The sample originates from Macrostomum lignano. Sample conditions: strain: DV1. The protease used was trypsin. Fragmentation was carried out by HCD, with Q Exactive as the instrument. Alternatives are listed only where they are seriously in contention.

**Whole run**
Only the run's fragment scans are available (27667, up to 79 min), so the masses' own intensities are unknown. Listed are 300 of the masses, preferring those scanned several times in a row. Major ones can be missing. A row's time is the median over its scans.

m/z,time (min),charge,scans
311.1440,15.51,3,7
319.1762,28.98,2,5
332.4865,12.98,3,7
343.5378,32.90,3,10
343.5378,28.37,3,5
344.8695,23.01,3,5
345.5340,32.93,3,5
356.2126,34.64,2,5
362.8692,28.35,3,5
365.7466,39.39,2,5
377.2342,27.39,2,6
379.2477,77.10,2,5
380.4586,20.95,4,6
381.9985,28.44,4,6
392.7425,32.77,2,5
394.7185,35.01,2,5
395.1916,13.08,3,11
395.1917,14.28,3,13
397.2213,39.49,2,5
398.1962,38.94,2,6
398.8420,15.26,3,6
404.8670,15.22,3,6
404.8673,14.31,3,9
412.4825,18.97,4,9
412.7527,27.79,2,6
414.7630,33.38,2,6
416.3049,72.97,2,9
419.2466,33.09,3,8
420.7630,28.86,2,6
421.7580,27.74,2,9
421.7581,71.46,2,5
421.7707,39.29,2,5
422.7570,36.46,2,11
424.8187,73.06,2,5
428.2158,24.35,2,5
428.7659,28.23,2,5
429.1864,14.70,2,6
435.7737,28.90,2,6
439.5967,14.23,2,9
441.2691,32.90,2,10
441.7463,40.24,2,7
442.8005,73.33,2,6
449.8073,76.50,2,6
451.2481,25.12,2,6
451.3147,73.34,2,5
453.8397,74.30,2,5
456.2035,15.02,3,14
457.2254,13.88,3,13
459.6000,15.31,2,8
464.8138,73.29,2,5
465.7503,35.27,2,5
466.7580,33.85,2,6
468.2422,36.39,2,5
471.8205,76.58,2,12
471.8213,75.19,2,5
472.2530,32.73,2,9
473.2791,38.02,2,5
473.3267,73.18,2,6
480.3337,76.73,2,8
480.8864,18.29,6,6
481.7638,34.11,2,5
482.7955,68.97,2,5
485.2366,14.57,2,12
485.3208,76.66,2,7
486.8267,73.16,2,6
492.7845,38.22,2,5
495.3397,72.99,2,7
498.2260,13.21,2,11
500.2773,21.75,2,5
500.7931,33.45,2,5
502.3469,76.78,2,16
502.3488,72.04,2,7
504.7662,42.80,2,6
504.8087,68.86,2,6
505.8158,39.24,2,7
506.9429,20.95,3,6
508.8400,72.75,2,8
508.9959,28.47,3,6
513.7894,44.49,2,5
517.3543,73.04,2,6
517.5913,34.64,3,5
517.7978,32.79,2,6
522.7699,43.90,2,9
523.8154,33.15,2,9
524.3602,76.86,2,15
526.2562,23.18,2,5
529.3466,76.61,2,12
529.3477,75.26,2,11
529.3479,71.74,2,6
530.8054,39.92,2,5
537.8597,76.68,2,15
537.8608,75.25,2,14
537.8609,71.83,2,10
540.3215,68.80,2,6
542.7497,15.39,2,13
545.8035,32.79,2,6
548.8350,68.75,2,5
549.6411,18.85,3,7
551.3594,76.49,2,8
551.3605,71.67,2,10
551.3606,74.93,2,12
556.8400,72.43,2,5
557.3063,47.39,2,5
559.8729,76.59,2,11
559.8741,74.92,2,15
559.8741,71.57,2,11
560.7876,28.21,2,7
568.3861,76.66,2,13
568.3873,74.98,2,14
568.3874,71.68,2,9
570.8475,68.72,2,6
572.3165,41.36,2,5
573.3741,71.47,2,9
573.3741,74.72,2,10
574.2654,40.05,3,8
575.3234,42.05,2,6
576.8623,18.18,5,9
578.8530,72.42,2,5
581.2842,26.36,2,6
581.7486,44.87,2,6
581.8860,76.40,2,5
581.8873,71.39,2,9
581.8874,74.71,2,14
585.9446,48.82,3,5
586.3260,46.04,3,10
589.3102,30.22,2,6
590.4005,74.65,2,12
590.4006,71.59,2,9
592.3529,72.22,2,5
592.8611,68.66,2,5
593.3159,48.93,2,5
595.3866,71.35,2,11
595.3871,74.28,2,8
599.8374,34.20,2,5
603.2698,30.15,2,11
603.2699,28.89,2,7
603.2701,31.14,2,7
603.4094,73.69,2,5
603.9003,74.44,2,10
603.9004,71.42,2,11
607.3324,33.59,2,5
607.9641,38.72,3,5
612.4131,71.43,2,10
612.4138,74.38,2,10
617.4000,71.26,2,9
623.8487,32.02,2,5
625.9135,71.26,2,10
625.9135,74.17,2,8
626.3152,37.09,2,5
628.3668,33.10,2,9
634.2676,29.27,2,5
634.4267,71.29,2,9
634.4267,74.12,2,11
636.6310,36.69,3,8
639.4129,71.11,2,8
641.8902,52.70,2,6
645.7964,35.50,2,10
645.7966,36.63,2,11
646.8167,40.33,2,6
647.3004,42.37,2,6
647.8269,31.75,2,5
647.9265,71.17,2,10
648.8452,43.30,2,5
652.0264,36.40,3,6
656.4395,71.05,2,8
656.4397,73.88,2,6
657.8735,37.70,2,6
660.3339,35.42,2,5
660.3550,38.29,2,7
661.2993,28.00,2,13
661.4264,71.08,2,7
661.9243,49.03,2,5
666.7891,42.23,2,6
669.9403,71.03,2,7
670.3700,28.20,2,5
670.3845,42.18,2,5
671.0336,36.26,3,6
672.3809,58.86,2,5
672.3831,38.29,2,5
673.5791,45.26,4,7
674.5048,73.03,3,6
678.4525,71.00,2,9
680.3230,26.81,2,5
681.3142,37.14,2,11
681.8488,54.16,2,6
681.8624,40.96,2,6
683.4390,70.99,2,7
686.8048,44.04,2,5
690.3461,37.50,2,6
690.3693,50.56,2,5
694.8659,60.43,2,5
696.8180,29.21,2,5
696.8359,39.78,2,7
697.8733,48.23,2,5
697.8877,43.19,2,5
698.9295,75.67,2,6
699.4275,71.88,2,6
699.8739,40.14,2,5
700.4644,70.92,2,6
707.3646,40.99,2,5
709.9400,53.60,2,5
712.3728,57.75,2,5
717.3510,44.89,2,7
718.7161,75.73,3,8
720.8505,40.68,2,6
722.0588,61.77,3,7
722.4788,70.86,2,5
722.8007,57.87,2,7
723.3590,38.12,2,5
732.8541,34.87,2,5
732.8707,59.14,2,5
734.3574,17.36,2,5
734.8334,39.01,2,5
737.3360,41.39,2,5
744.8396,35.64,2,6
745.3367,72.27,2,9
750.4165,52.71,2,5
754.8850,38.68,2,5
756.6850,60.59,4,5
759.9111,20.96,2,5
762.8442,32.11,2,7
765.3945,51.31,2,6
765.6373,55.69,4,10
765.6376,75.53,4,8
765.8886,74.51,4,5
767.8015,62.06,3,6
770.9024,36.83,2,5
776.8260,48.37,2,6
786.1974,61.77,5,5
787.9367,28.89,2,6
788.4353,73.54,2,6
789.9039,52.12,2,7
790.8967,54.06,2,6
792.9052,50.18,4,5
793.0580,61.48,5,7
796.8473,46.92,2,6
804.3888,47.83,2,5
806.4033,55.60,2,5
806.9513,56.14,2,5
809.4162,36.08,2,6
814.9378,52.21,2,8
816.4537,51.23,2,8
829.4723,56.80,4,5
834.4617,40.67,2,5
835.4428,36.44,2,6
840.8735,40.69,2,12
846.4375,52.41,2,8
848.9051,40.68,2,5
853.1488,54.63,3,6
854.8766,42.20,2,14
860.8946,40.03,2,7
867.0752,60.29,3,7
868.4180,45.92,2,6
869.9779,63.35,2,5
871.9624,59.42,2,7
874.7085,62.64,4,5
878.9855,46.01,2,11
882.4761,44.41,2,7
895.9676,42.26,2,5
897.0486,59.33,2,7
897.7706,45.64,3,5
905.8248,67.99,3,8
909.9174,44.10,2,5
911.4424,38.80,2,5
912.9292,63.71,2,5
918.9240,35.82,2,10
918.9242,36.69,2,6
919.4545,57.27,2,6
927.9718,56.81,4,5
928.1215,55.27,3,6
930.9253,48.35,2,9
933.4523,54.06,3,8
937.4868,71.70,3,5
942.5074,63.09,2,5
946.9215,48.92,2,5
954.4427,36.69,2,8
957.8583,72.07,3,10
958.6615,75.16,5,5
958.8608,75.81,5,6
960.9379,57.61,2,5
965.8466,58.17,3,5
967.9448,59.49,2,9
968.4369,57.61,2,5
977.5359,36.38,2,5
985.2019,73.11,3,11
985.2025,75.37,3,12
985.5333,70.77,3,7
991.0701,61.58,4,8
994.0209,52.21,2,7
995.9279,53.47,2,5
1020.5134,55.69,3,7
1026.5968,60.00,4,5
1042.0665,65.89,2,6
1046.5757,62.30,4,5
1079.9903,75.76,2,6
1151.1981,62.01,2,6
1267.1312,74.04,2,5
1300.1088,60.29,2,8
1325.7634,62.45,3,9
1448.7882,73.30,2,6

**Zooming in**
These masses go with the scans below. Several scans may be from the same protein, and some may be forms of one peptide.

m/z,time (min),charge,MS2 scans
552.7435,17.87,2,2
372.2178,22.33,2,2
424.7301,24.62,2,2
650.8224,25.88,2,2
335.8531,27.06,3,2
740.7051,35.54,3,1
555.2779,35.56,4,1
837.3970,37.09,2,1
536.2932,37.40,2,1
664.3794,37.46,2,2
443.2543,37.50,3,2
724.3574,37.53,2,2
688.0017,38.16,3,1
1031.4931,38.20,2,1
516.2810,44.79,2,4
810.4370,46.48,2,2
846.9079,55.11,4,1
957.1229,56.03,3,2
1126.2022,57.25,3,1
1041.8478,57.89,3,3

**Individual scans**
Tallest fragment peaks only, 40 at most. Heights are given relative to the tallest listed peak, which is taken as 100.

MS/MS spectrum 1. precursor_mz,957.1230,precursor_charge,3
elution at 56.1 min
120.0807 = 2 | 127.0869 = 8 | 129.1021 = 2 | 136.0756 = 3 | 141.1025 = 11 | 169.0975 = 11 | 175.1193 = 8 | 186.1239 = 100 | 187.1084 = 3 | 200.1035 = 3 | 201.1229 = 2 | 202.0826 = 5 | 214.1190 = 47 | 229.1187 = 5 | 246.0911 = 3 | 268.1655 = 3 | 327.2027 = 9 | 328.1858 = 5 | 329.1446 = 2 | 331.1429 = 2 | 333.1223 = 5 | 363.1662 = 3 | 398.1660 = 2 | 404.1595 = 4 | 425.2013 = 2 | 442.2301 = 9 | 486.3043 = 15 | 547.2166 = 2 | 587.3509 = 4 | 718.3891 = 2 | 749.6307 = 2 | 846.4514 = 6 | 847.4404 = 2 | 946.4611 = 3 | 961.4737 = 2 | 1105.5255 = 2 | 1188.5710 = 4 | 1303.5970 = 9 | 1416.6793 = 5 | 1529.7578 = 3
Proposed peptides: no peptide assigned

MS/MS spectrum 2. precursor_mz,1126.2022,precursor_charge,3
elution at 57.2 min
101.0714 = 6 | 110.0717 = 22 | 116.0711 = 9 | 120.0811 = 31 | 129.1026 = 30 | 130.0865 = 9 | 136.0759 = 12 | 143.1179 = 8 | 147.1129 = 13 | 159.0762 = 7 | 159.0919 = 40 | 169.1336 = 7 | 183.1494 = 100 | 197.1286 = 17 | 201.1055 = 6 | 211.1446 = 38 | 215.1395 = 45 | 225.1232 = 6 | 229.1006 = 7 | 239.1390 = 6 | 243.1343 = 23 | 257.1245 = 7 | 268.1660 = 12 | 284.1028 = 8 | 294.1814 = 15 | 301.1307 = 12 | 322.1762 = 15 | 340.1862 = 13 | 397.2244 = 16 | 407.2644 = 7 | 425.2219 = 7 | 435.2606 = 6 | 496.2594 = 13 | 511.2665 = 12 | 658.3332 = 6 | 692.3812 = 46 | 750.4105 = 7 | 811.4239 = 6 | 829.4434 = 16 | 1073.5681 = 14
Proposed peptides: {"ELPIWNFDGSSTGQAVGENSDVMIHPVAMFK": "good, 90%"}
Source protein: Glutamine synthetase (A0A1I8GI57)
Labelled peaks: 147.1129 is y1 | 294.1814 is y2 | 425.2219 is y3 | 496.2594 is y4 | 692.3812 is y6 | 829.4434 is y7 | 1073.5681 is y9 | 243.1343 is b2 | 340.1862 is b3 | 129.1026 is y1-H2O | 130.0865 is y1-NH3 | 225.1232 is b2-H2O | 322.1762 is b3-H2O | 435.2606 is b4-H2O | 215.1395 is a2 | 159.0762 is internal TG | 169.1336 is internal PV-CO | 183.1494 is internal LP-CO | 197.1286 is internal PV | 211.1446 is internal LP | 257.1245 is internal GQA | 268.1660 is internal PVA | 301.1307 is internal WN | 397.2244 is internal PIW | 511.2665 is internal PIWN | 658.3332 is internal PIWNF | 101.0714 is imm(Q) | 110.0717 is imm(H) | 120.0811 is imm(F) | 159.0919 is imm(W)

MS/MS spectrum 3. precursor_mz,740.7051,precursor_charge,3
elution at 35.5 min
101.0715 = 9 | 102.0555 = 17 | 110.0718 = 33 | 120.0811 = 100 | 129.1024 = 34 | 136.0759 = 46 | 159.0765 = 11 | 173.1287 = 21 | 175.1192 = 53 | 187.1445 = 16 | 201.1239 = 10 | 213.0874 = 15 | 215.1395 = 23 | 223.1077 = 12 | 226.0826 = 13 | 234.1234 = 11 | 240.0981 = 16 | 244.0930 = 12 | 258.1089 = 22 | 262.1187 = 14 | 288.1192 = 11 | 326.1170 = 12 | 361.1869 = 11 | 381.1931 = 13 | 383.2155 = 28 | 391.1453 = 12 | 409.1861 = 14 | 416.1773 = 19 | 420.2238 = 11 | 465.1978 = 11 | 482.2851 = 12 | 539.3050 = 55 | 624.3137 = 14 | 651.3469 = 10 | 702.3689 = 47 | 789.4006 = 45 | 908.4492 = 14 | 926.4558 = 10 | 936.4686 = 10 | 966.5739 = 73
Proposed peptides: {"LTGLHETSSIENFSYGVAHR selected as M+2": "firm, 99%"}
Source protein: Glutamine synthetase (A0A1I8GI57)
Labelled peaks: 175.1192 is y1 | 383.2155 is y3 | 482.2851 is y4 | 539.3050 is y5 | 702.3689 is y6 | 789.4006 is y7 | 936.4686 is y8 | 215.1395 is b2 | 651.3469 is b6 | 926.4558 is b9 | 908.4492 is b9-H2O | 187.1445 is a2 | 159.0765 is internal TG | 173.1287 is internal SI-CO | 201.1239 is internal SI | 226.0826 is internal EN-H2O | 234.1234 is internal NF-CO | 244.0930 is internal EN | 262.1187 is internal NF | 102.0555 is imm(E) | 110.0718 is imm(H) | 120.0811 is imm(F) | 136.0759 is imm(Y)

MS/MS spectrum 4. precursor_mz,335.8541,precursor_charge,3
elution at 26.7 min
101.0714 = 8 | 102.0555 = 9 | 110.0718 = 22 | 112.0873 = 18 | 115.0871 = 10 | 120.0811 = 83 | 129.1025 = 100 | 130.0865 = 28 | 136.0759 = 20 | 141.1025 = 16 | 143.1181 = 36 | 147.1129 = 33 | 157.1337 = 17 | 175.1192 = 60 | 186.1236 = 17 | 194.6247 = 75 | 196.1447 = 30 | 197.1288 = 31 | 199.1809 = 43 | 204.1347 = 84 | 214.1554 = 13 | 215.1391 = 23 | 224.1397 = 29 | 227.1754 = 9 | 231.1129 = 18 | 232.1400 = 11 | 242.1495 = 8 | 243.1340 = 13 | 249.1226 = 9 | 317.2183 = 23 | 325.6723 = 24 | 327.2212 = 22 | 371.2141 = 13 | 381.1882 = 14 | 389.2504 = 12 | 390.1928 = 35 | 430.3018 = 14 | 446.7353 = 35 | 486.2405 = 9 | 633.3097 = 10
Proposed peptides: {"ILEFDGRR": "firm, 99%"}
Source protein: Ubiquitin carboxyl-terminal hydrolase (A0A1I8HFY2)
Labelled peaks: 175.1192 is y1 | 194.6247 is y3++ | 325.6723 is y5++ | 390.1928 is y6++ | 446.7353 is y7++ | 227.1754 is b2 | 371.2141 is y3-NH3 | 486.2405 is y4-NH3 | 243.1340 is y4-H2O++ | 633.3097 is y5-NH3 | 381.1882 is y6-H2O++ | 199.1809 is a2 | 102.0555 is imm(E) | 112.0873 is imm(R-NH3) | 120.0811 is imm(F)

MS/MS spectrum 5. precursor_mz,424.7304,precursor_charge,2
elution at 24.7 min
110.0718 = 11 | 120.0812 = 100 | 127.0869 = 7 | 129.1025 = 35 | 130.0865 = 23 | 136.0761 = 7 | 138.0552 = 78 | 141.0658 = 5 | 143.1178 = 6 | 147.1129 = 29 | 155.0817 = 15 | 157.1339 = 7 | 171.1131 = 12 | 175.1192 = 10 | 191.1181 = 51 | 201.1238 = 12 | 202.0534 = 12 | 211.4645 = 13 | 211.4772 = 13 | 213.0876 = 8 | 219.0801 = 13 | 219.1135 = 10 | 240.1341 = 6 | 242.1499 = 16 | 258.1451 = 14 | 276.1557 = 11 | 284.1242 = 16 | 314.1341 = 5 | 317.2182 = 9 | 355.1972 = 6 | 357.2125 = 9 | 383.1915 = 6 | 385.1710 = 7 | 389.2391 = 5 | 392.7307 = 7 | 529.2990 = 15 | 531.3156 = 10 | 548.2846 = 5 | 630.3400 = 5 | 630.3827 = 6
Proposed peptides: {"AM[Oxidation]VAAIEK": "firm, 99%"}
Source protein: Glutamine synthetase (A0A1I8GI57)
Labelled peaks: 147.1129 is y1 | 276.1557 is y2 | 389.2391 is y3 | 531.3156 is y5 | 630.3827 is y6 | 219.0801 is b2 | 129.1025 is y1-H2O | 130.0865 is y1-NH3 | 258.1451 is y2-H2O | 155.0817 is b2-CH4SO | 392.7307 is precursor-CH4SO++

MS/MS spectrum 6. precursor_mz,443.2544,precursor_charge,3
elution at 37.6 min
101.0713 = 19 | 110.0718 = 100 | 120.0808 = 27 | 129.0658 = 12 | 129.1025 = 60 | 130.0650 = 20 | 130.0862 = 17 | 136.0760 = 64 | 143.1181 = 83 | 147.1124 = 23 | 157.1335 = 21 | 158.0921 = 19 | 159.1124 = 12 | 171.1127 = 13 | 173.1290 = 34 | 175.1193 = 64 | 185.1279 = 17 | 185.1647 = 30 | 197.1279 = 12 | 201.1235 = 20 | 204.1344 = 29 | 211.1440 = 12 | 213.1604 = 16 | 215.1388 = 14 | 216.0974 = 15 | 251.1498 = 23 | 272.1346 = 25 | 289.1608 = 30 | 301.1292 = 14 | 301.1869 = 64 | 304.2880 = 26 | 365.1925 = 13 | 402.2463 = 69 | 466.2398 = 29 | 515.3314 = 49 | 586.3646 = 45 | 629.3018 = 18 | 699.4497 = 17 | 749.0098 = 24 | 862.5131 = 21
Proposed peptides: {"TNLHYIALLNR": "firm, 99%"}
Source protein: Ubiquitin carboxyl-terminal hydrolase (A0A1I8HFY2)
Labelled peaks: 175.1193 is y1 | 289.1608 is y2 | 402.2463 is y3 | 515.3314 is y4 | 586.3646 is y5 | 699.4497 is y6 | 862.5131 is y7 | 216.0974 is b2 | 466.2398 is b4 | 629.3018 is b5 | 158.0921 is y1-NH3 | 272.1346 is y2-NH3 | 301.1869 is a3 | 157.1335 is internal IA-CO | 185.1279 is internal IA | 251.1498 is internal LH | 301.1292 is internal HY | 365.1925 is internal NLH | 110.0718 is imm(H) | 136.0760 is imm(Y)

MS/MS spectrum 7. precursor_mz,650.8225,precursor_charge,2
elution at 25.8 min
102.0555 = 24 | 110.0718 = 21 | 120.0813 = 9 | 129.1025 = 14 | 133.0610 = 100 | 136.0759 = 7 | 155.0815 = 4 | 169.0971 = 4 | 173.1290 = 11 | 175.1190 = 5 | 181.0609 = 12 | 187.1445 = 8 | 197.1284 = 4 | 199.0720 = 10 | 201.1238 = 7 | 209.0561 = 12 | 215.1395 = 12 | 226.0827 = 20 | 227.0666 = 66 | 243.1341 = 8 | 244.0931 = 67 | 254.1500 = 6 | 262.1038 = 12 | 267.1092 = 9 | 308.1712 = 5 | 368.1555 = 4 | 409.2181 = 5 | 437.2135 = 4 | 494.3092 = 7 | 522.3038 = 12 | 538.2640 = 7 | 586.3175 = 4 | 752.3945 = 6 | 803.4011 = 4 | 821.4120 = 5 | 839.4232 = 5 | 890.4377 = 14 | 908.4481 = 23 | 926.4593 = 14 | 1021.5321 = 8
Proposed peptides: {"LTGLHETSSIEN": "firm, 99%"}
Source protein: Glutamine synthetase (A0A1I8GI57)
Labelled peaks: 133.0610 is y1 | 262.1038 is y2 | 215.1395 is b2 | 522.3038 is b5 | 752.3945 is b7 | 839.4232 is b8 | 926.4593 is b9 | 244.0931 is y2-H2O | 197.1284 is b2-H2O | 254.1500 is b3-H2O | 821.4120 is b8-H2O | 908.4481 is b9-H2O | 1021.5321 is b10-H2O | 187.1445 is a2 | 494.3092 is a5 | 173.1290 is internal SI-CO | 201.1238 is internal SI | 243.1341 is internal IE | 267.1092 is internal HE | 308.1712 is internal GLH | 368.1555 is internal HET | 409.2181 is internal TGLH | 437.2135 is internal GLHE | 102.0555 is imm(E) | 110.0718 is imm(H)

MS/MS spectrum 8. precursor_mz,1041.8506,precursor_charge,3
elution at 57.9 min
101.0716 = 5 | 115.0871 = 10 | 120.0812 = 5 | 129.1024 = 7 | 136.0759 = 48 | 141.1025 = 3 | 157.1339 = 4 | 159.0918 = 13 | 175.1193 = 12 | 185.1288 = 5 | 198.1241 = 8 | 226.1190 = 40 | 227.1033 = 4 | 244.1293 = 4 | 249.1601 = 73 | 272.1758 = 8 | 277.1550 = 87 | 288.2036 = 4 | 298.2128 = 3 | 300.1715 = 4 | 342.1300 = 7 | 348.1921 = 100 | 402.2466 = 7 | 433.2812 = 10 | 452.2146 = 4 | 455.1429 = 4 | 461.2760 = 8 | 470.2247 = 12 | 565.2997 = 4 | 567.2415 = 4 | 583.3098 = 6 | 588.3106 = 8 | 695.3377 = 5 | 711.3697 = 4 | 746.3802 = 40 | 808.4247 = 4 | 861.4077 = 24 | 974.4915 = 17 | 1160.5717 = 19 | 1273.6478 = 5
Proposed peptides: {"YLALPQPEDKIQC[Carbamidomethyl]MYIWIDGTGENLR": "good, 90%"}
Source protein: Glutamine synthetase (A0A1I8GI57)
Labelled peaks: 175.1193 is y1 | 288.2036 is y2 | 402.2466 is y3 | 588.3106 is y5 | 746.3802 is y7 | 861.4077 is y8 | 974.4915 is y9 | 1160.5717 is y10 | 1273.6478 is y11 | 277.1550 is b2 | 348.1921 is b3 | 461.2760 is b4 | 249.1601 is a2 | 433.2812 is a4 | 157.1339 is internal LA-CO | 185.1288 is internal LA | 198.1241 is internal PQ-CO | 226.1190 is internal PQ | 227.1033 is internal PE | 244.1293 is internal DK | 272.1758 is internal IW-CO | 298.2128 is internal LAL | 300.1715 is internal IW | 342.1300 is internal PED | 452.2146 is internal PQPE | 455.1429 is internal C[Carbamidomethyl]MY | 470.2247 is internal PEDK | 567.2415 is internal PQPED | 583.3098 is internal PEDKI | 695.3377 is internal PQPEDK | 711.3697 is internal PEDKIQ | 101.0716 is imm(Q) | 136.0759 is imm(Y) | 159.0918 is imm(W)

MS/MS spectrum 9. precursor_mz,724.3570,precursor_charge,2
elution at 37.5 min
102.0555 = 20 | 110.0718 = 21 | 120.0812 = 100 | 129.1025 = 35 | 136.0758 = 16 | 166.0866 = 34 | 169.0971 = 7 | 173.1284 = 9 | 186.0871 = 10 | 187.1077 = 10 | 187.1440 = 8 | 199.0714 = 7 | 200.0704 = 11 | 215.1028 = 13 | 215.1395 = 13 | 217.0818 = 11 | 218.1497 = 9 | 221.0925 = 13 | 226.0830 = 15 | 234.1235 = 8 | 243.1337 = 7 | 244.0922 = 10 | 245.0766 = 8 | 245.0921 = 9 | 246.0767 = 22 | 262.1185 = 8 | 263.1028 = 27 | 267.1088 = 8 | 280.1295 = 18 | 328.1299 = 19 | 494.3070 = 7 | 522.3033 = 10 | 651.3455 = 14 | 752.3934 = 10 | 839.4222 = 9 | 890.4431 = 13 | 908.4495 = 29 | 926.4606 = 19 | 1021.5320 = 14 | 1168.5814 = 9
Compared with scan 7, this peptide measures about 147.07 Da heavier. Recurring here: that scan's b2, b5, b7, b8 and b9. Moved by the same mass: scan 7's y1 to 280.1295 (y2 here).
Proposed peptides: {"LTGLHETSSIENF": "firm, 99%"}
Source protein: Glutamine synthetase (A0A1I8GI57)
Labelled peaks: 166.0866 is y1 | 280.1295 is y2 | 215.1395 is b2 | 522.3033 is b5 | 651.3455 is b6 | 752.3934 is b7 | 839.4222 is b8 | 926.4606 is b9 | 1168.5814 is b11 | 262.1185 is y2-H2O | 263.1028 is y2-NH3 | 908.4495 is b9-H2O | 1021.5320 is b10-H2O | 187.1440 is a2 | 494.3070 is a5 | 226.0830 is internal EN-H2O | 243.1337 is internal IE | 244.0922 is internal EN | 267.1088 is internal HE | 102.0555 is imm(E) | 110.0718 is imm(H) | 120.0812 is imm(F)

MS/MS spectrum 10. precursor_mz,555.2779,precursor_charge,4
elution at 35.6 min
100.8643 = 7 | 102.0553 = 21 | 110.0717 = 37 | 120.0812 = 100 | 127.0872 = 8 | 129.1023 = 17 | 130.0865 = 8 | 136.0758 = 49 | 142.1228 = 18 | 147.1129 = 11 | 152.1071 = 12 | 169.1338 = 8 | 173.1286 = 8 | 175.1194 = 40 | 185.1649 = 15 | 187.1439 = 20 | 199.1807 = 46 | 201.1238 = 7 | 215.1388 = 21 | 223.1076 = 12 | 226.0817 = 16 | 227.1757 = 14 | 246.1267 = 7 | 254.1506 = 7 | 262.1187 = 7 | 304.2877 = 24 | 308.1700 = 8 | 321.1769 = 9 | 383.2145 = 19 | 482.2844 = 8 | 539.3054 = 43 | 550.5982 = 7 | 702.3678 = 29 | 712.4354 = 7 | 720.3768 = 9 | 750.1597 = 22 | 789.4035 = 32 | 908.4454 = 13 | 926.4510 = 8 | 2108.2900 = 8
Proposed peptides: {"LTGLHETSSIENFSYGVAHR": "good, 90%"}
Source protein: Glutamine synthetase (A0A1I8GI57)
Labelled peaks: 175.1194 is y1 | 383.2145 is y3 | 482.2844 is y4 | 539.3054 is y5 | 702.3678 is y6 | 789.4035 is y7 | 215.1388 is b2 | 926.4510 is b9 | 254.1506 is b3-H2O | 908.4454 is b9-H2O | 187.1439 is a2 | 173.1286 is internal SI-CO | 201.1238 is internal SI | 262.1187 is internal NF | 308.1700 is internal GLH | 102.0553 is imm(E) | 110.0717 is imm(H) | 120.0812 is imm(F) | 136.0758 is imm(Y)

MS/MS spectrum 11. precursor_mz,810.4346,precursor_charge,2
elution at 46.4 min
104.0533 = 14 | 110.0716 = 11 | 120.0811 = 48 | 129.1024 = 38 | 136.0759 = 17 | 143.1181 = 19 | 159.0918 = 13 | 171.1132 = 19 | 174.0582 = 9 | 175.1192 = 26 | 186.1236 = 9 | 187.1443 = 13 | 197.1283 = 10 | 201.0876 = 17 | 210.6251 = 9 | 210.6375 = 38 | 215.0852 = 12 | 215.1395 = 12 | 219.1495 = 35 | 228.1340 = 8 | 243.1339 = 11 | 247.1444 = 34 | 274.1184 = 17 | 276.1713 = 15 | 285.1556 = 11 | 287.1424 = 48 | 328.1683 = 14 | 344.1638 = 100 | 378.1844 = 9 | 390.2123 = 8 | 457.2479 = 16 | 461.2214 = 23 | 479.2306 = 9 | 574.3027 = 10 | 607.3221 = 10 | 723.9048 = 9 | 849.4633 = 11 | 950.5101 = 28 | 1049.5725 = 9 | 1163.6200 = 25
Proposed peptides: {"[Acetyl]-MLGINVTNKTSLMR": "firm, 99%"}
Source protein: Glutamine synthetase (A0A1I8GI57)
Labelled peaks: 175.1192 is y1 | 607.3221 is y5 | 849.4633 is y7 | 950.5101 is y8 | 1049.5725 is y9 | 1163.6200 is y10 | 723.9048 is y13++ | 174.0582 is b1 | 287.1424 is b2 | 344.1638 is b3 | 457.2479 is b4 | 285.1556 is internal GIN | 104.0533 is imm(M)

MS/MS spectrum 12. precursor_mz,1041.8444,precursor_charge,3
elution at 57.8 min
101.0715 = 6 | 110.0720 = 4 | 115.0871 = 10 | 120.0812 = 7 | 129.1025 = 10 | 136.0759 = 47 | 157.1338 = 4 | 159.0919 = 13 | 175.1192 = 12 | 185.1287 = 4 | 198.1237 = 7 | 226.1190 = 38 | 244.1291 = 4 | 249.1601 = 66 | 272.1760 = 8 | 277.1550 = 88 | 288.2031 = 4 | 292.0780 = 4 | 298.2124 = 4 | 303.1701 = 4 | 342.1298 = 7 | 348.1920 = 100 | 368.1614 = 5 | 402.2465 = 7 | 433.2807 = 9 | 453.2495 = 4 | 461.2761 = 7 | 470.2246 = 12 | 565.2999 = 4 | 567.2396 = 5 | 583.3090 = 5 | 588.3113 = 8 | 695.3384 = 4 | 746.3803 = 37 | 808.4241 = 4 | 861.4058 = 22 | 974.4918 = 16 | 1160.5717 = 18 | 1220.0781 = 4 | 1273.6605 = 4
Same precursor as scan 8 and at about the same time. Shared peaks include scan 8's y2, y3, y5, y7, y8, y9, y10 and y11.
Proposed peptides: {"YLALPQPEDKIQC[Carbamidomethyl]MYIWIDGTGENLR": "good, 90%"}
Source protein: Glutamine synthetase (A0A1I8GI57)
Labelled peaks: 175.1192 is y1 | 288.2031 is y2 | 402.2465 is y3 | 588.3113 is y5 | 746.3803 is y7 | 861.4058 is y8 | 974.4918 is y9 | 1160.5717 is y10 | 1273.6605 is y11 | 277.1550 is b2 | 348.1920 is b3 | 461.2761 is b4 | 249.1601 is a2 | 433.2807 is a4 | 157.1338 is internal LA-CO | 185.1287 is internal LA | 198.1237 is internal PQ-CO | 226.1190 is internal PQ | 244.1291 is internal DK | 292.0780 is internal C[Carbamidomethyl]M | 298.2124 is internal LAL | 342.1298 is internal PED | 470.2246 is internal PEDK | 567.2396 is internal PQPED | 583.3090 is internal PEDKI | 695.3384 is internal PQPEDK | 101.0715 is imm(Q) | 136.0759 is imm(Y) | 159.0919 is imm(W)

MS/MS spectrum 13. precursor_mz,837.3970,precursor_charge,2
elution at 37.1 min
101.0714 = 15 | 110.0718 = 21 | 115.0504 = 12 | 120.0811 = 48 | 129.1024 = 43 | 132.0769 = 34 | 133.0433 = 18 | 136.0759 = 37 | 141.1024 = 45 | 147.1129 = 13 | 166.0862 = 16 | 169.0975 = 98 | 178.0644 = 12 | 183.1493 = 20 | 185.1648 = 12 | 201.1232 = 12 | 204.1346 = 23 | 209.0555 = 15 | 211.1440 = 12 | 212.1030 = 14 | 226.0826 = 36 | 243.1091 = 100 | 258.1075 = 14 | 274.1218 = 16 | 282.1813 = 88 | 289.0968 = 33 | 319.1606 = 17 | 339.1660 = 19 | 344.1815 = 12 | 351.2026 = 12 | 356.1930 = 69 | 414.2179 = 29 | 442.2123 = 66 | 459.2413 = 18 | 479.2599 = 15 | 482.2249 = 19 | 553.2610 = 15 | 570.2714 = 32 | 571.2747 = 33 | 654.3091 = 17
Proposed peptides: {"NQLVLC[Carbamidomethyl]ETYAYDGK": "firm, 99%"}
Source protein: Glutamine synthetase (A0A1I8GI57)
Labelled peaks: 147.1129 is y1 | 204.1346 is y2 | 319.1606 is y3 | 482.2249 is y4 | 553.2610 is y5 | 243.1091 is b2 | 356.1930 is b3 | 129.1024 is y1-H2O | 226.0826 is b2-NH3 | 339.1660 is b3-NH3 | 101.0714 is imm(Q) | 133.0433 is imm(C(cam)) | 136.0759 is imm(Y)

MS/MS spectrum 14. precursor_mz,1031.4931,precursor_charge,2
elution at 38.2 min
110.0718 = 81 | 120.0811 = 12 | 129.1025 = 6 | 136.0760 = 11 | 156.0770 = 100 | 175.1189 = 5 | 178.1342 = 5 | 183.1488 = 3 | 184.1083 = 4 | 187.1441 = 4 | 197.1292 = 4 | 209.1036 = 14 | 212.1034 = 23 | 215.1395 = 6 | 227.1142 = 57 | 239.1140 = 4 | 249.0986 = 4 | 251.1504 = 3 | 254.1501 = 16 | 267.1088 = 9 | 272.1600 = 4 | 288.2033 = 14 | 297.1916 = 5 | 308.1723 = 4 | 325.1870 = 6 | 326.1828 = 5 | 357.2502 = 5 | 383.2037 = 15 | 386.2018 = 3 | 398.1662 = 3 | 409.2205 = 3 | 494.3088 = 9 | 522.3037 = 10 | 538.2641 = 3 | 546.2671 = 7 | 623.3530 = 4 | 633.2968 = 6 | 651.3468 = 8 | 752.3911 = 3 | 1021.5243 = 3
Against scan 10, the neutral mass is about 156.11 Da lighter. Shared peaks include scan 10's b2. Shifted by that mass: that scan's y4 to 326.1828 (y3 here), y5 to 383.2037 (y4 here), y6 to 546.2671 (y5 here), y7 to 633.2968 (y6 here).
Proposed peptides: {"LTGLHETSSIENFSYGVAH": "firm, 99%"}
Source protein: Glutamine synthetase (A0A1I8GI57)
Labelled peaks: 156.0770 is y1 | 227.1142 is y2 | 326.1828 is y3 | 383.2037 is y4 | 546.2671 is y5 | 633.2968 is y6 | 215.1395 is b2 | 272.1600 is b3 | 522.3037 is b5 | 651.3468 is b6 | 752.3911 is b7 | 209.1036 is y2-H2O | 308.1723 is y3-H2O | 197.1292 is b2-H2O | 254.1501 is b3-H2O | 1021.5243 is b10-H2O | 187.1441 is a2 | 494.3088 is a5 | 623.3530 is a6 | 239.1140 is internal HE-CO | 249.0986 is internal HE-H2O | 251.1504 is internal LH | 267.1088 is internal HE | 409.2205 is internal TGLH | 110.0718 is imm(H) | 120.0811 is imm(F) | 136.0760 is imm(Y)

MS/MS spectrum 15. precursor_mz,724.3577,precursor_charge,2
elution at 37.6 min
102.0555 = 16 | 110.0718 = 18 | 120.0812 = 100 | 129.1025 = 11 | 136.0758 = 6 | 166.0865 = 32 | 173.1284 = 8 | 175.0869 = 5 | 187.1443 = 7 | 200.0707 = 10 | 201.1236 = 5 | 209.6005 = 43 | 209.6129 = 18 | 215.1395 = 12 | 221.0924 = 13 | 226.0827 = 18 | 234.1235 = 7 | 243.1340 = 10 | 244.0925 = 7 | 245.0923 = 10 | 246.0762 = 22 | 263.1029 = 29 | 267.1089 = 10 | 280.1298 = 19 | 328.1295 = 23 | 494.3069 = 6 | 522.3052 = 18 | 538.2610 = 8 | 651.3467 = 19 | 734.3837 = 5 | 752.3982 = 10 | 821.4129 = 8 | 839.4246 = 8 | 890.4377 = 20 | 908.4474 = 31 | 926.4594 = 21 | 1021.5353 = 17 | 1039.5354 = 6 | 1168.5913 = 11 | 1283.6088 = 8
The same precursor as scan 9 and at about the same time. Recurring here: scan 9's b5, b6, b7, b8, b9, b11, y1 and y2.
Proposed peptides: {"LTGLHETSSIENF": "firm, 99%"}
Source protein: Glutamine synthetase (A0A1I8GI57)
Labelled peaks: 166.0865 is y1 | 280.1298 is y2 | 215.1395 is b2 | 522.3052 is b5 | 651.3467 is b6 | 752.3982 is b7 | 839.4246 is b8 | 926.4594 is b9 | 1039.5354 is b10 | 1168.5913 is b11 | 263.1029 is y2-NH3 | 734.3837 is b7-H2O | 821.4129 is b8-H2O | 908.4474 is b9-H2O | 1021.5353 is b10-H2O | 187.1443 is a2 | 494.3069 is a5 | 173.1284 is internal SI-CO | 201.1236 is internal SI | 226.0827 is internal EN-H2O | 243.1340 is internal IE | 244.0925 is internal EN | 267.1089 is internal HE | 102.0555 is imm(E) | 110.0718 is imm(H) | 120.0812 is imm(F)

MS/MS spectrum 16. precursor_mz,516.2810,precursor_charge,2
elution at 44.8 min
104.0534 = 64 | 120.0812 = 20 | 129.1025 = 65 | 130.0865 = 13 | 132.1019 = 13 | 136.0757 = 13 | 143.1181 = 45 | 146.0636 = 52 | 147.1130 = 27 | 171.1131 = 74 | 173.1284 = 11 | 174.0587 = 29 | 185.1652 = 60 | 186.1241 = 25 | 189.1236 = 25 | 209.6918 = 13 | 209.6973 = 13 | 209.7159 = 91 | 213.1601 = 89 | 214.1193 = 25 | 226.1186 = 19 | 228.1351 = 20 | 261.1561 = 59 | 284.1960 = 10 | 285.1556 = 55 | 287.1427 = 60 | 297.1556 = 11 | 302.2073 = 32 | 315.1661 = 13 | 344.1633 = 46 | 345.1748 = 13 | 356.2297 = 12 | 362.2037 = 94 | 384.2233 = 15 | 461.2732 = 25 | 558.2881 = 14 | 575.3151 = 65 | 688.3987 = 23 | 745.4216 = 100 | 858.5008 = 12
Relative to scan 11, the neutral mass is about 588.31 Da lighter. The peaks in common include scan 11's b1, b2 and b3. Moved by the same mass: that scan's y7 to 261.1561 (y2 here), y8 to 362.2037 (y3 here), y9 to 461.2732 (y4 here), y10 to 575.3151 (y5 here).
Proposed peptides: {"[Acetyl]-MLGINVTNK": "firm, 99%"}
Source protein: Glutamine synthetase (A0A1I8GI57)
Labelled peaks: 147.1130 is y1 | 261.1561 is y2 | 362.2037 is y3 | 461.2732 is y4 | 575.3151 is y5 | 688.3987 is y6 | 745.4216 is y7 | 858.5008 is y8 | 174.0587 is b1 | 287.1427 is b2 | 344.1633 is b3 | 129.1025 is y1-H2O | 130.0865 is y1-NH3 | 345.1748 is y3-NH3 | 558.2881 is y5-NH3 | 146.0636 is a1 | 143.1181 is internal LG-CO | 171.1131 is internal LG | 186.1241 is internal NV-CO | 214.1193 is internal NV | 228.1351 is internal IN | 284.1960 is internal LGI | 285.1556 is internal GIN | 297.1556 is internal NVT-H2O | 315.1661 is internal NVT | 384.2233 is internal GINV | 104.0534 is imm(M)

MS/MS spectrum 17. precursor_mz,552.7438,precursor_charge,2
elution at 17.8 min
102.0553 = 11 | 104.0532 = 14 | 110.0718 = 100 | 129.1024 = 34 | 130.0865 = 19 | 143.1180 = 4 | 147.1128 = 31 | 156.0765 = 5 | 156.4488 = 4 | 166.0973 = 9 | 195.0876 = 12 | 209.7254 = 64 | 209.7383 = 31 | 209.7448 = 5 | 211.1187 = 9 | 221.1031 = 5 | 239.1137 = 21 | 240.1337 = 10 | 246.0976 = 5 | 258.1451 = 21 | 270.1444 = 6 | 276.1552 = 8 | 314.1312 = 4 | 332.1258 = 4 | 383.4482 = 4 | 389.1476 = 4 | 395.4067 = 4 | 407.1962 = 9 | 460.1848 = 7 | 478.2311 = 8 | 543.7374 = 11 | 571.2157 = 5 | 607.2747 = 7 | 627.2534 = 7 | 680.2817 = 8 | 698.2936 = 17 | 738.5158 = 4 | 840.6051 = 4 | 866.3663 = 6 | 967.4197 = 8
Proposed peptides: {"HTC[Carbamidomethyl]VEAMEK": "firm, 99%"}
Source protein: Glutamine synthetase (A0A1I8GI57)
Labelled peaks: 147.1128 is y1 | 276.1552 is y2 | 407.1962 is y3 | 478.2311 is y4 | 607.2747 is y5 | 866.3663 is y7 | 967.4197 is y8 | 239.1137 is b2 | 627.2534 is b5 | 314.1312 is b5++ | 698.2936 is b6 | 129.1024 is y1-H2O | 130.0865 is y1-NH3 | 258.1451 is y2-H2O | 221.1031 is b2-H2O | 680.2817 is b6-H2O | 211.1187 is a2 | 543.7374 is precursor-H2O++ | 332.1258 is internal EAM | 389.1476 is internal C[Carbamidomethyl]VE | 460.1848 is internal C[Carbamidomethyl]VEA | 102.0553 is imm(E) | 104.0532 is imm(M) | 110.0718 is imm(H)

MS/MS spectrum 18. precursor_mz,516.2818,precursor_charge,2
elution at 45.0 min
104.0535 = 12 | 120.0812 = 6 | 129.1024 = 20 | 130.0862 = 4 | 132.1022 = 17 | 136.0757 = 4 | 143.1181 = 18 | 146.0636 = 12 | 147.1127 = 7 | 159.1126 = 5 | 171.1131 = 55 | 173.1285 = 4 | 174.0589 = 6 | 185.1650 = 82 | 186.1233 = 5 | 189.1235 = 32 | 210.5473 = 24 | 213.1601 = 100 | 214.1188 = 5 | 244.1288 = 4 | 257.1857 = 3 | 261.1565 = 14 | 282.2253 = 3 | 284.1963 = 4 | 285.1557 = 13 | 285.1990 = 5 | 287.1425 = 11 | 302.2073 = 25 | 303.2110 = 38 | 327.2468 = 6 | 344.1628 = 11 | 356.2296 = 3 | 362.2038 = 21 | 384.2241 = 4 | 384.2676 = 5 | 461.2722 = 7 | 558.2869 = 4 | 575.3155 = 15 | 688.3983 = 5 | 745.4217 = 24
Same precursor as scan 16 and at about the same time. Recurring here: that scan's b3, y1, y2, y3, y4, y5, y6 and y7.
Proposed peptides: {"[Acetyl]-MLGINVTNK": "firm, 99%"}
Source protein: Glutamine synthetase (A0A1I8GI57)
Labelled peaks: 147.1127 is y1 | 261.1565 is y2 | 362.2038 is y3 | 461.2722 is y4 | 575.3155 is y5 | 688.3983 is y6 | 745.4217 is y7 | 174.0589 is b1 | 287.1425 is b2 | 344.1628 is b3 | 129.1024 is y1-H2O | 130.0862 is y1-NH3 | 244.1288 is y2-NH3 | 558.2869 is y5-NH3 | 146.0636 is a1 | 284.1963 is internal LGI | 285.1557 is internal GIN | 384.2241 is internal GINV | 104.0535 is imm(M)

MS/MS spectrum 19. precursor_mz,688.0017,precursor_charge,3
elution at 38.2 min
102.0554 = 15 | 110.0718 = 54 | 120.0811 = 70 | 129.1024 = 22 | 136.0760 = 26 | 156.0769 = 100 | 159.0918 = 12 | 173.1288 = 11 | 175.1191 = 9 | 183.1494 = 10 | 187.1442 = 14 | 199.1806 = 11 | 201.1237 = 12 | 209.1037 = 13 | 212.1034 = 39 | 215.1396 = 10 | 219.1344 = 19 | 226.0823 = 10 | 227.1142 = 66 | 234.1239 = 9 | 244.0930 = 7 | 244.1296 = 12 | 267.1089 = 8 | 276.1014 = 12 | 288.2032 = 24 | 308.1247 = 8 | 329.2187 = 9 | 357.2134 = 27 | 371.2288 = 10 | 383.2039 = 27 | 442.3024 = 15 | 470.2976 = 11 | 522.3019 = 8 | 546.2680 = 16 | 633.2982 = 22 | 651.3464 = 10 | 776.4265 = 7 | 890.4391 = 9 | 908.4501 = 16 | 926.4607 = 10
The same neutral mass as scan 14, at another charge and at about the same time. Shared peaks include that scan's b2, b5, b6, y1, y2, y4, y5 and y6.
Proposed peptides: {"LTGLHETSSIENFSYGVAH": "firm, 99%"}
Source protein: Glutamine synthetase (A0A1I8GI57)
Labelled peaks: 156.0769 is y1 | 227.1142 is y2 | 383.2039 is y4 | 546.2680 is y5 | 633.2982 is y6 | 215.1396 is b2 | 522.3019 is b5 | 651.3464 is b6 | 926.4607 is b9 | 209.1037 is y2-H2O | 908.4501 is b9-H2O | 187.1442 is a2 | 173.1288 is internal SI-CO | 201.1237 is internal SI | 226.0823 is internal EN-H2O | 244.0930 is internal EN | 267.1089 is internal HE | 308.1247 is internal SYG | 102.0554 is imm(E) | 110.0718 is imm(H) | 120.0811 is imm(F) | 136.0760 is imm(Y)

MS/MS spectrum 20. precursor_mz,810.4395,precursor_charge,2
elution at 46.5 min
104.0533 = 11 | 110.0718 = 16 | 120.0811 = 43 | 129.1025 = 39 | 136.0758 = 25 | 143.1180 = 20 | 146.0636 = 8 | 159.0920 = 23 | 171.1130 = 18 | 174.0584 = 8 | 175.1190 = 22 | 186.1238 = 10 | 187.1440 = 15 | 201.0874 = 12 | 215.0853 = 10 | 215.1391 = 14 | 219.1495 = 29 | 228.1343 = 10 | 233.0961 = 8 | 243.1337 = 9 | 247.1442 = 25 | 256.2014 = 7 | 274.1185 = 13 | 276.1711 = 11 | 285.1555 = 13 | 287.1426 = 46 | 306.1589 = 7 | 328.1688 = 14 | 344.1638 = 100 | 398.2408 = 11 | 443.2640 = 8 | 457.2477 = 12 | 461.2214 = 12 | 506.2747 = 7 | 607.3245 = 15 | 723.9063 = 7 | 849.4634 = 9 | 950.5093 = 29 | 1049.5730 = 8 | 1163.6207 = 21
Same precursor as scan 11 and at about the same time. Recurring here: that scan's b4, y1, y5, y7, y8, y9, y10 and y13++.
Proposed peptides: {"[Acetyl]-MLGINVTNKTSLMR": "good, 90%"}
Source protein: Glutamine synthetase (A0A1I8GI57)
Labelled peaks: 175.1190 is y1 | 306.1589 is y2 | 506.2747 is y4 | 607.3245 is y5 | 849.4634 is y7 | 950.5093 is y8 | 1049.5730 is y9 | 1163.6207 is y10 | 723.9063 is y13++ | 174.0584 is b1 | 287.1426 is b2 | 344.1638 is b3 | 457.2477 is b4 | 146.0636 is a1 | 143.1180 is internal LG-CO | 171.1130 is internal LG | 228.1343 is internal IN | 285.1555 is internal GIN | 398.2408 is internal LGIN | 443.2640 is internal VTNK | 104.0533 is imm(M)

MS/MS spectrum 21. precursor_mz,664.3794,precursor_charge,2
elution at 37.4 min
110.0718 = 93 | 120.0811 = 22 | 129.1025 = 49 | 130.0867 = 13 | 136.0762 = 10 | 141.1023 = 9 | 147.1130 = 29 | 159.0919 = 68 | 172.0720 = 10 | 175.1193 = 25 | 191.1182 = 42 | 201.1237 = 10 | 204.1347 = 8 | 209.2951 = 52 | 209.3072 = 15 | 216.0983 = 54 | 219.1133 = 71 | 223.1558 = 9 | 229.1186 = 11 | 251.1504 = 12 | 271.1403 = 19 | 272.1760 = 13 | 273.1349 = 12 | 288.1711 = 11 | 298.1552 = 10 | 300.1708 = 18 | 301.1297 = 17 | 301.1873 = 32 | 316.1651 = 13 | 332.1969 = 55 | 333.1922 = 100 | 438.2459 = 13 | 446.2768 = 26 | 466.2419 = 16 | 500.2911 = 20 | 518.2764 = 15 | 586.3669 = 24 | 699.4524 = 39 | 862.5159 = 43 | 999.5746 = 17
The same neutral mass as scan 6, in a different charge state and at about the same time. Shared peaks include scan 6's b2, b4, y1, y5, y6 and y7.
Proposed peptides: {"TNLHYIALLNR": "firm, 99%"}
Source protein: Ubiquitin carboxyl-terminal hydrolase (A0A1I8HFY2)
Labelled peaks: 175.1193 is y1 | 586.3669 is y5 | 699.4524 is y6 | 862.5159 is y7 | 999.5746 is y8 | 500.2911 is y8++ | 216.0983 is b2 | 466.2419 is b4 | 301.1873 is a3 | 438.2459 is a4 | 110.0718 is imm(H) | 136.0762 is imm(Y)

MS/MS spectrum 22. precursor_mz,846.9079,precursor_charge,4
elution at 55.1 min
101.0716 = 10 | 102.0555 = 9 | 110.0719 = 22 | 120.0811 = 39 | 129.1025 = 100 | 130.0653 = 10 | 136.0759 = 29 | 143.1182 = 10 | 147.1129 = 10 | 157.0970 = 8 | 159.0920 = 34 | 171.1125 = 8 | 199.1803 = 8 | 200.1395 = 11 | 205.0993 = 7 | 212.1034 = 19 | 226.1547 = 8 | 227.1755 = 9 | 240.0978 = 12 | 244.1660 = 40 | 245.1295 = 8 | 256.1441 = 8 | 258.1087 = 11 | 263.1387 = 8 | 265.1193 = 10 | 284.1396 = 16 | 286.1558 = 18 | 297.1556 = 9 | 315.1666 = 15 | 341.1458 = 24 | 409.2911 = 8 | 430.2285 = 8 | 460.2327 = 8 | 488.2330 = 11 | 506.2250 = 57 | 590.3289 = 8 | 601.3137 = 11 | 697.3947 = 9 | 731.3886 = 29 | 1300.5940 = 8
Proposed peptides: {"AKDFKPWFGIEQEYTMLDTDTHPFGWPK": "good, 90%"}
Source protein: Glutamine synthetase (A0A1I8GI57)
Labelled peaks: 147.1129 is y1 | 244.1660 is y2 | 731.3886 is y6 | 1300.5940 is y11 | 200.1395 is b2 | 315.1666 is b3 | 590.3289 is b5 | 129.1025 is y1-H2O | 226.1547 is y2-H2O | 297.1556 is b3-H2O | 488.2330 is internal PWFG | 601.3137 is internal PWFGI | 101.0716 is imm(Q) | 102.0555 is imm(E) | 110.0719 is imm(H) | 120.0811 is imm(F) | 136.0759 is imm(Y) | 159.0920 is imm(W)

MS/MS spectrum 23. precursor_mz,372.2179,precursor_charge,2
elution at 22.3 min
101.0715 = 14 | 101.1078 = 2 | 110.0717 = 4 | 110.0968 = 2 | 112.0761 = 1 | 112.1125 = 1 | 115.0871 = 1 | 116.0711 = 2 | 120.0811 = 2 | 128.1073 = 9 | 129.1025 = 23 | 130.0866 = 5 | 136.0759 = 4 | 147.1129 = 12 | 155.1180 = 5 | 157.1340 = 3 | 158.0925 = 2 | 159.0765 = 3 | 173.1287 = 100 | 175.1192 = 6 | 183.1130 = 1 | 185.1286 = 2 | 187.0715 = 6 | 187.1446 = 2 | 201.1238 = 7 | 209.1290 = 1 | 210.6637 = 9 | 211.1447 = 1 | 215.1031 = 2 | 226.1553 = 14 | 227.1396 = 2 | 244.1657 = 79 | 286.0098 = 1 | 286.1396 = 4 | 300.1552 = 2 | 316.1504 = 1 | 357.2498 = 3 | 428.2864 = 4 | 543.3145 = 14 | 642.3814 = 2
Proposed peptides: {"TVDALPK": "firm, 99%"}
Source protein: Glutamine synthetase (A0A1I8GI57)
Labelled peaks: 147.1129 is y1 | 244.1657 is y2 | 357.2498 is y3 | 428.2864 is y4 | 543.3145 is y5 | 642.3814 is y6 | 201.1238 is b2 | 316.1504 is b3 | 129.1025 is y1-H2O | 130.0866 is y1-NH3 | 226.1553 is y2-H2O | 227.1396 is y2-NH3 | 183.1130 is b2-H2O | 173.1287 is a2 | 157.1340 is internal AL-CO | 159.0765 is internal DA-CO | 185.1286 is internal AL | 187.0715 is internal DA | 211.1447 is internal LP | 215.1031 is internal VD | 286.1396 is internal VDA | 300.1552 is internal DAL | 101.1078 is imm(K)

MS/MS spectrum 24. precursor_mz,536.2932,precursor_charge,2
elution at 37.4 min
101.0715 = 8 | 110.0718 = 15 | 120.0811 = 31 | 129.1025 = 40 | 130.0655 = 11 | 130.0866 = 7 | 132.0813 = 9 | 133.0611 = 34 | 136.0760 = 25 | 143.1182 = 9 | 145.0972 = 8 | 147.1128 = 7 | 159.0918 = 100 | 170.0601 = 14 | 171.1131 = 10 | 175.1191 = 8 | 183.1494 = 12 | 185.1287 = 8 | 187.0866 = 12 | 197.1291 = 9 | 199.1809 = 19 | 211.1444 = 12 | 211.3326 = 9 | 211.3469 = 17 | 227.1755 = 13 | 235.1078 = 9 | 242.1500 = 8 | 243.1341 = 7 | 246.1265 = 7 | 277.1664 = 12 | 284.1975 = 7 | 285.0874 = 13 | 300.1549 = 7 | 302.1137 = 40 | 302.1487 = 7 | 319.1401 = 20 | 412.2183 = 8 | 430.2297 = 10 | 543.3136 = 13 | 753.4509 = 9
Proposed peptides: {"TAKELPIWN": "firm, 98%"}
Source protein: Glutamine synthetase (A0A1I8GI57)
Labelled peaks: 133.0611 is y1 | 319.1401 is y2 | 430.2297 is b4 | 543.3136 is b5 | 753.4509 is b7 | 302.1137 is y2-NH3 | 412.2183 is b4-H2O | 145.0972 is a2 | 159.0918 is imm(W)

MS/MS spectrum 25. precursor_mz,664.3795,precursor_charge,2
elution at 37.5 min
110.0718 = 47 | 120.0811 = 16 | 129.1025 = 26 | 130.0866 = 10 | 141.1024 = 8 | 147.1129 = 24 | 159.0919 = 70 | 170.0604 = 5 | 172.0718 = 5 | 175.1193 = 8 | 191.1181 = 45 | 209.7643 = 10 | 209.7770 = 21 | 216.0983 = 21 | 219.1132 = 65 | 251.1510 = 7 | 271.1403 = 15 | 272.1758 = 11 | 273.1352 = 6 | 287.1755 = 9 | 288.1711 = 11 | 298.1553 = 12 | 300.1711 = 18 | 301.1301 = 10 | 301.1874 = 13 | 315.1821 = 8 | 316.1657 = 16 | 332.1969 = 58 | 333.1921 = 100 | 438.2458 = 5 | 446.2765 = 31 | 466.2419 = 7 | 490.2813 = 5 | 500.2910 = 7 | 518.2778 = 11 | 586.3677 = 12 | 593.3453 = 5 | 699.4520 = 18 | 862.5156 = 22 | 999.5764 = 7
Same precursor as scan 21 and at about the same time. Shared peaks include that scan's b2, b4, y1, y5, y6, y7, y8 and y8++.
Proposed peptides: {"TNLHYIALLNR": "firm, 99%"}
Source protein: Ubiquitin carboxyl-terminal hydrolase (A0A1I8HFY2)
Labelled peaks: 175.1193 is y1 | 586.3677 is y5 | 699.4520 is y6 | 862.5156 is y7 | 999.5764 is y8 | 500.2910 is y8++ | 216.0983 is b2 | 466.2419 is b4 | 301.1874 is a3 | 438.2458 is a4 | 110.0718 is imm(H)

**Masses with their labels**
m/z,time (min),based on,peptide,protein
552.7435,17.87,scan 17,HTC[Carbamidomethyl]VEAMEK,Glutamine synthetase (A0A1I8GI57)
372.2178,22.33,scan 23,TVDALPK,Glutamine synthetase (A0A1I8GI57)
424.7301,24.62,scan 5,AM[Oxidation]VAAIEK,Glutamine synthetase (A0A1I8GI57)
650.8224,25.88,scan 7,LTGLHETSSIEN,Glutamine synthetase (A0A1I8GI57)
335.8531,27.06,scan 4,ILEFDGRR,Ubiquitin carboxyl-terminal hydrolase (A0A1I8HFY2)
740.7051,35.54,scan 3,LTGLHETSSIENFSYGVAHR selected as M+2,Glutamine synthetase (A0A1I8GI57)
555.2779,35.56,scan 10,LTGLHETSSIENFSYGVAHR,Glutamine synthetase (A0A1I8GI57)
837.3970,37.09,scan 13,NQLVLC[Carbamidomethyl]ETYAYDGK,Glutamine synthetase (A0A1I8GI57)
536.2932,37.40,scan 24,TAKELPIWN,Glutamine synthetase (A0A1I8GI57)
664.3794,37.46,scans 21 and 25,TNLHYIALLNR,Ubiquitin carboxyl-terminal hydrolase (A0A1I8HFY2)
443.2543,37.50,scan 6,TNLHYIALLNR,Ubiquitin carboxyl-terminal hydrolase (A0A1I8HFY2)
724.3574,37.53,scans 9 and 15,LTGLHETSSIENF,Glutamine synthetase (A0A1I8GI57)
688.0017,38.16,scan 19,LTGLHETSSIENFSYGVAH,Glutamine synthetase (A0A1I8GI57)
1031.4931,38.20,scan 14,LTGLHETSSIENFSYGVAH,Glutamine synthetase (A0A1I8GI57)
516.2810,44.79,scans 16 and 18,[Acetyl]-MLGINVTNK,Glutamine synthetase (A0A1I8GI57)
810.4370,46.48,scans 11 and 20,[Acetyl]-MLGINVTNKTSLMR,Glutamine synthetase (A0A1I8GI57)
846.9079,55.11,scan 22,AKDFKPWFGIEQEYTMLDTDTHPFGWPK,Glutamine synthetase (A0A1I8GI57)
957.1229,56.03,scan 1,not assigned,-
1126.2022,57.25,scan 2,ELPIWNFDGSSTGQAVGENSDVMIHPVAMFK,Glutamine synthetase (A0A1I8GI57)
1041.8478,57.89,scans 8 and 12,YLALPQPEDKIQC[Carbamidomethyl]MYIWIDGTGENLR,Glutamine synthetase (A0A1I8GI57)

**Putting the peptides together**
- Scans 2, 3, 5, 7, 8, 9, 10, 11, 12, 13, 14, 15, 16, 17, 18, 19, 20, 22, 23 and 24: 14 peptides of Glutamine synthetase (A0A1I8GI57). These scans cover residues 1-40, 45-85, 93-106, 114-150, 268-275 and 299-318 of its 743 residues.
- Scans 4, 6, 21 and 25: 2 peptides of Ubiquitin carboxyl-terminal hydrolase (A0A1I8HFY2). These scans cover residues 218-228 and 232-239 of its 286 residues.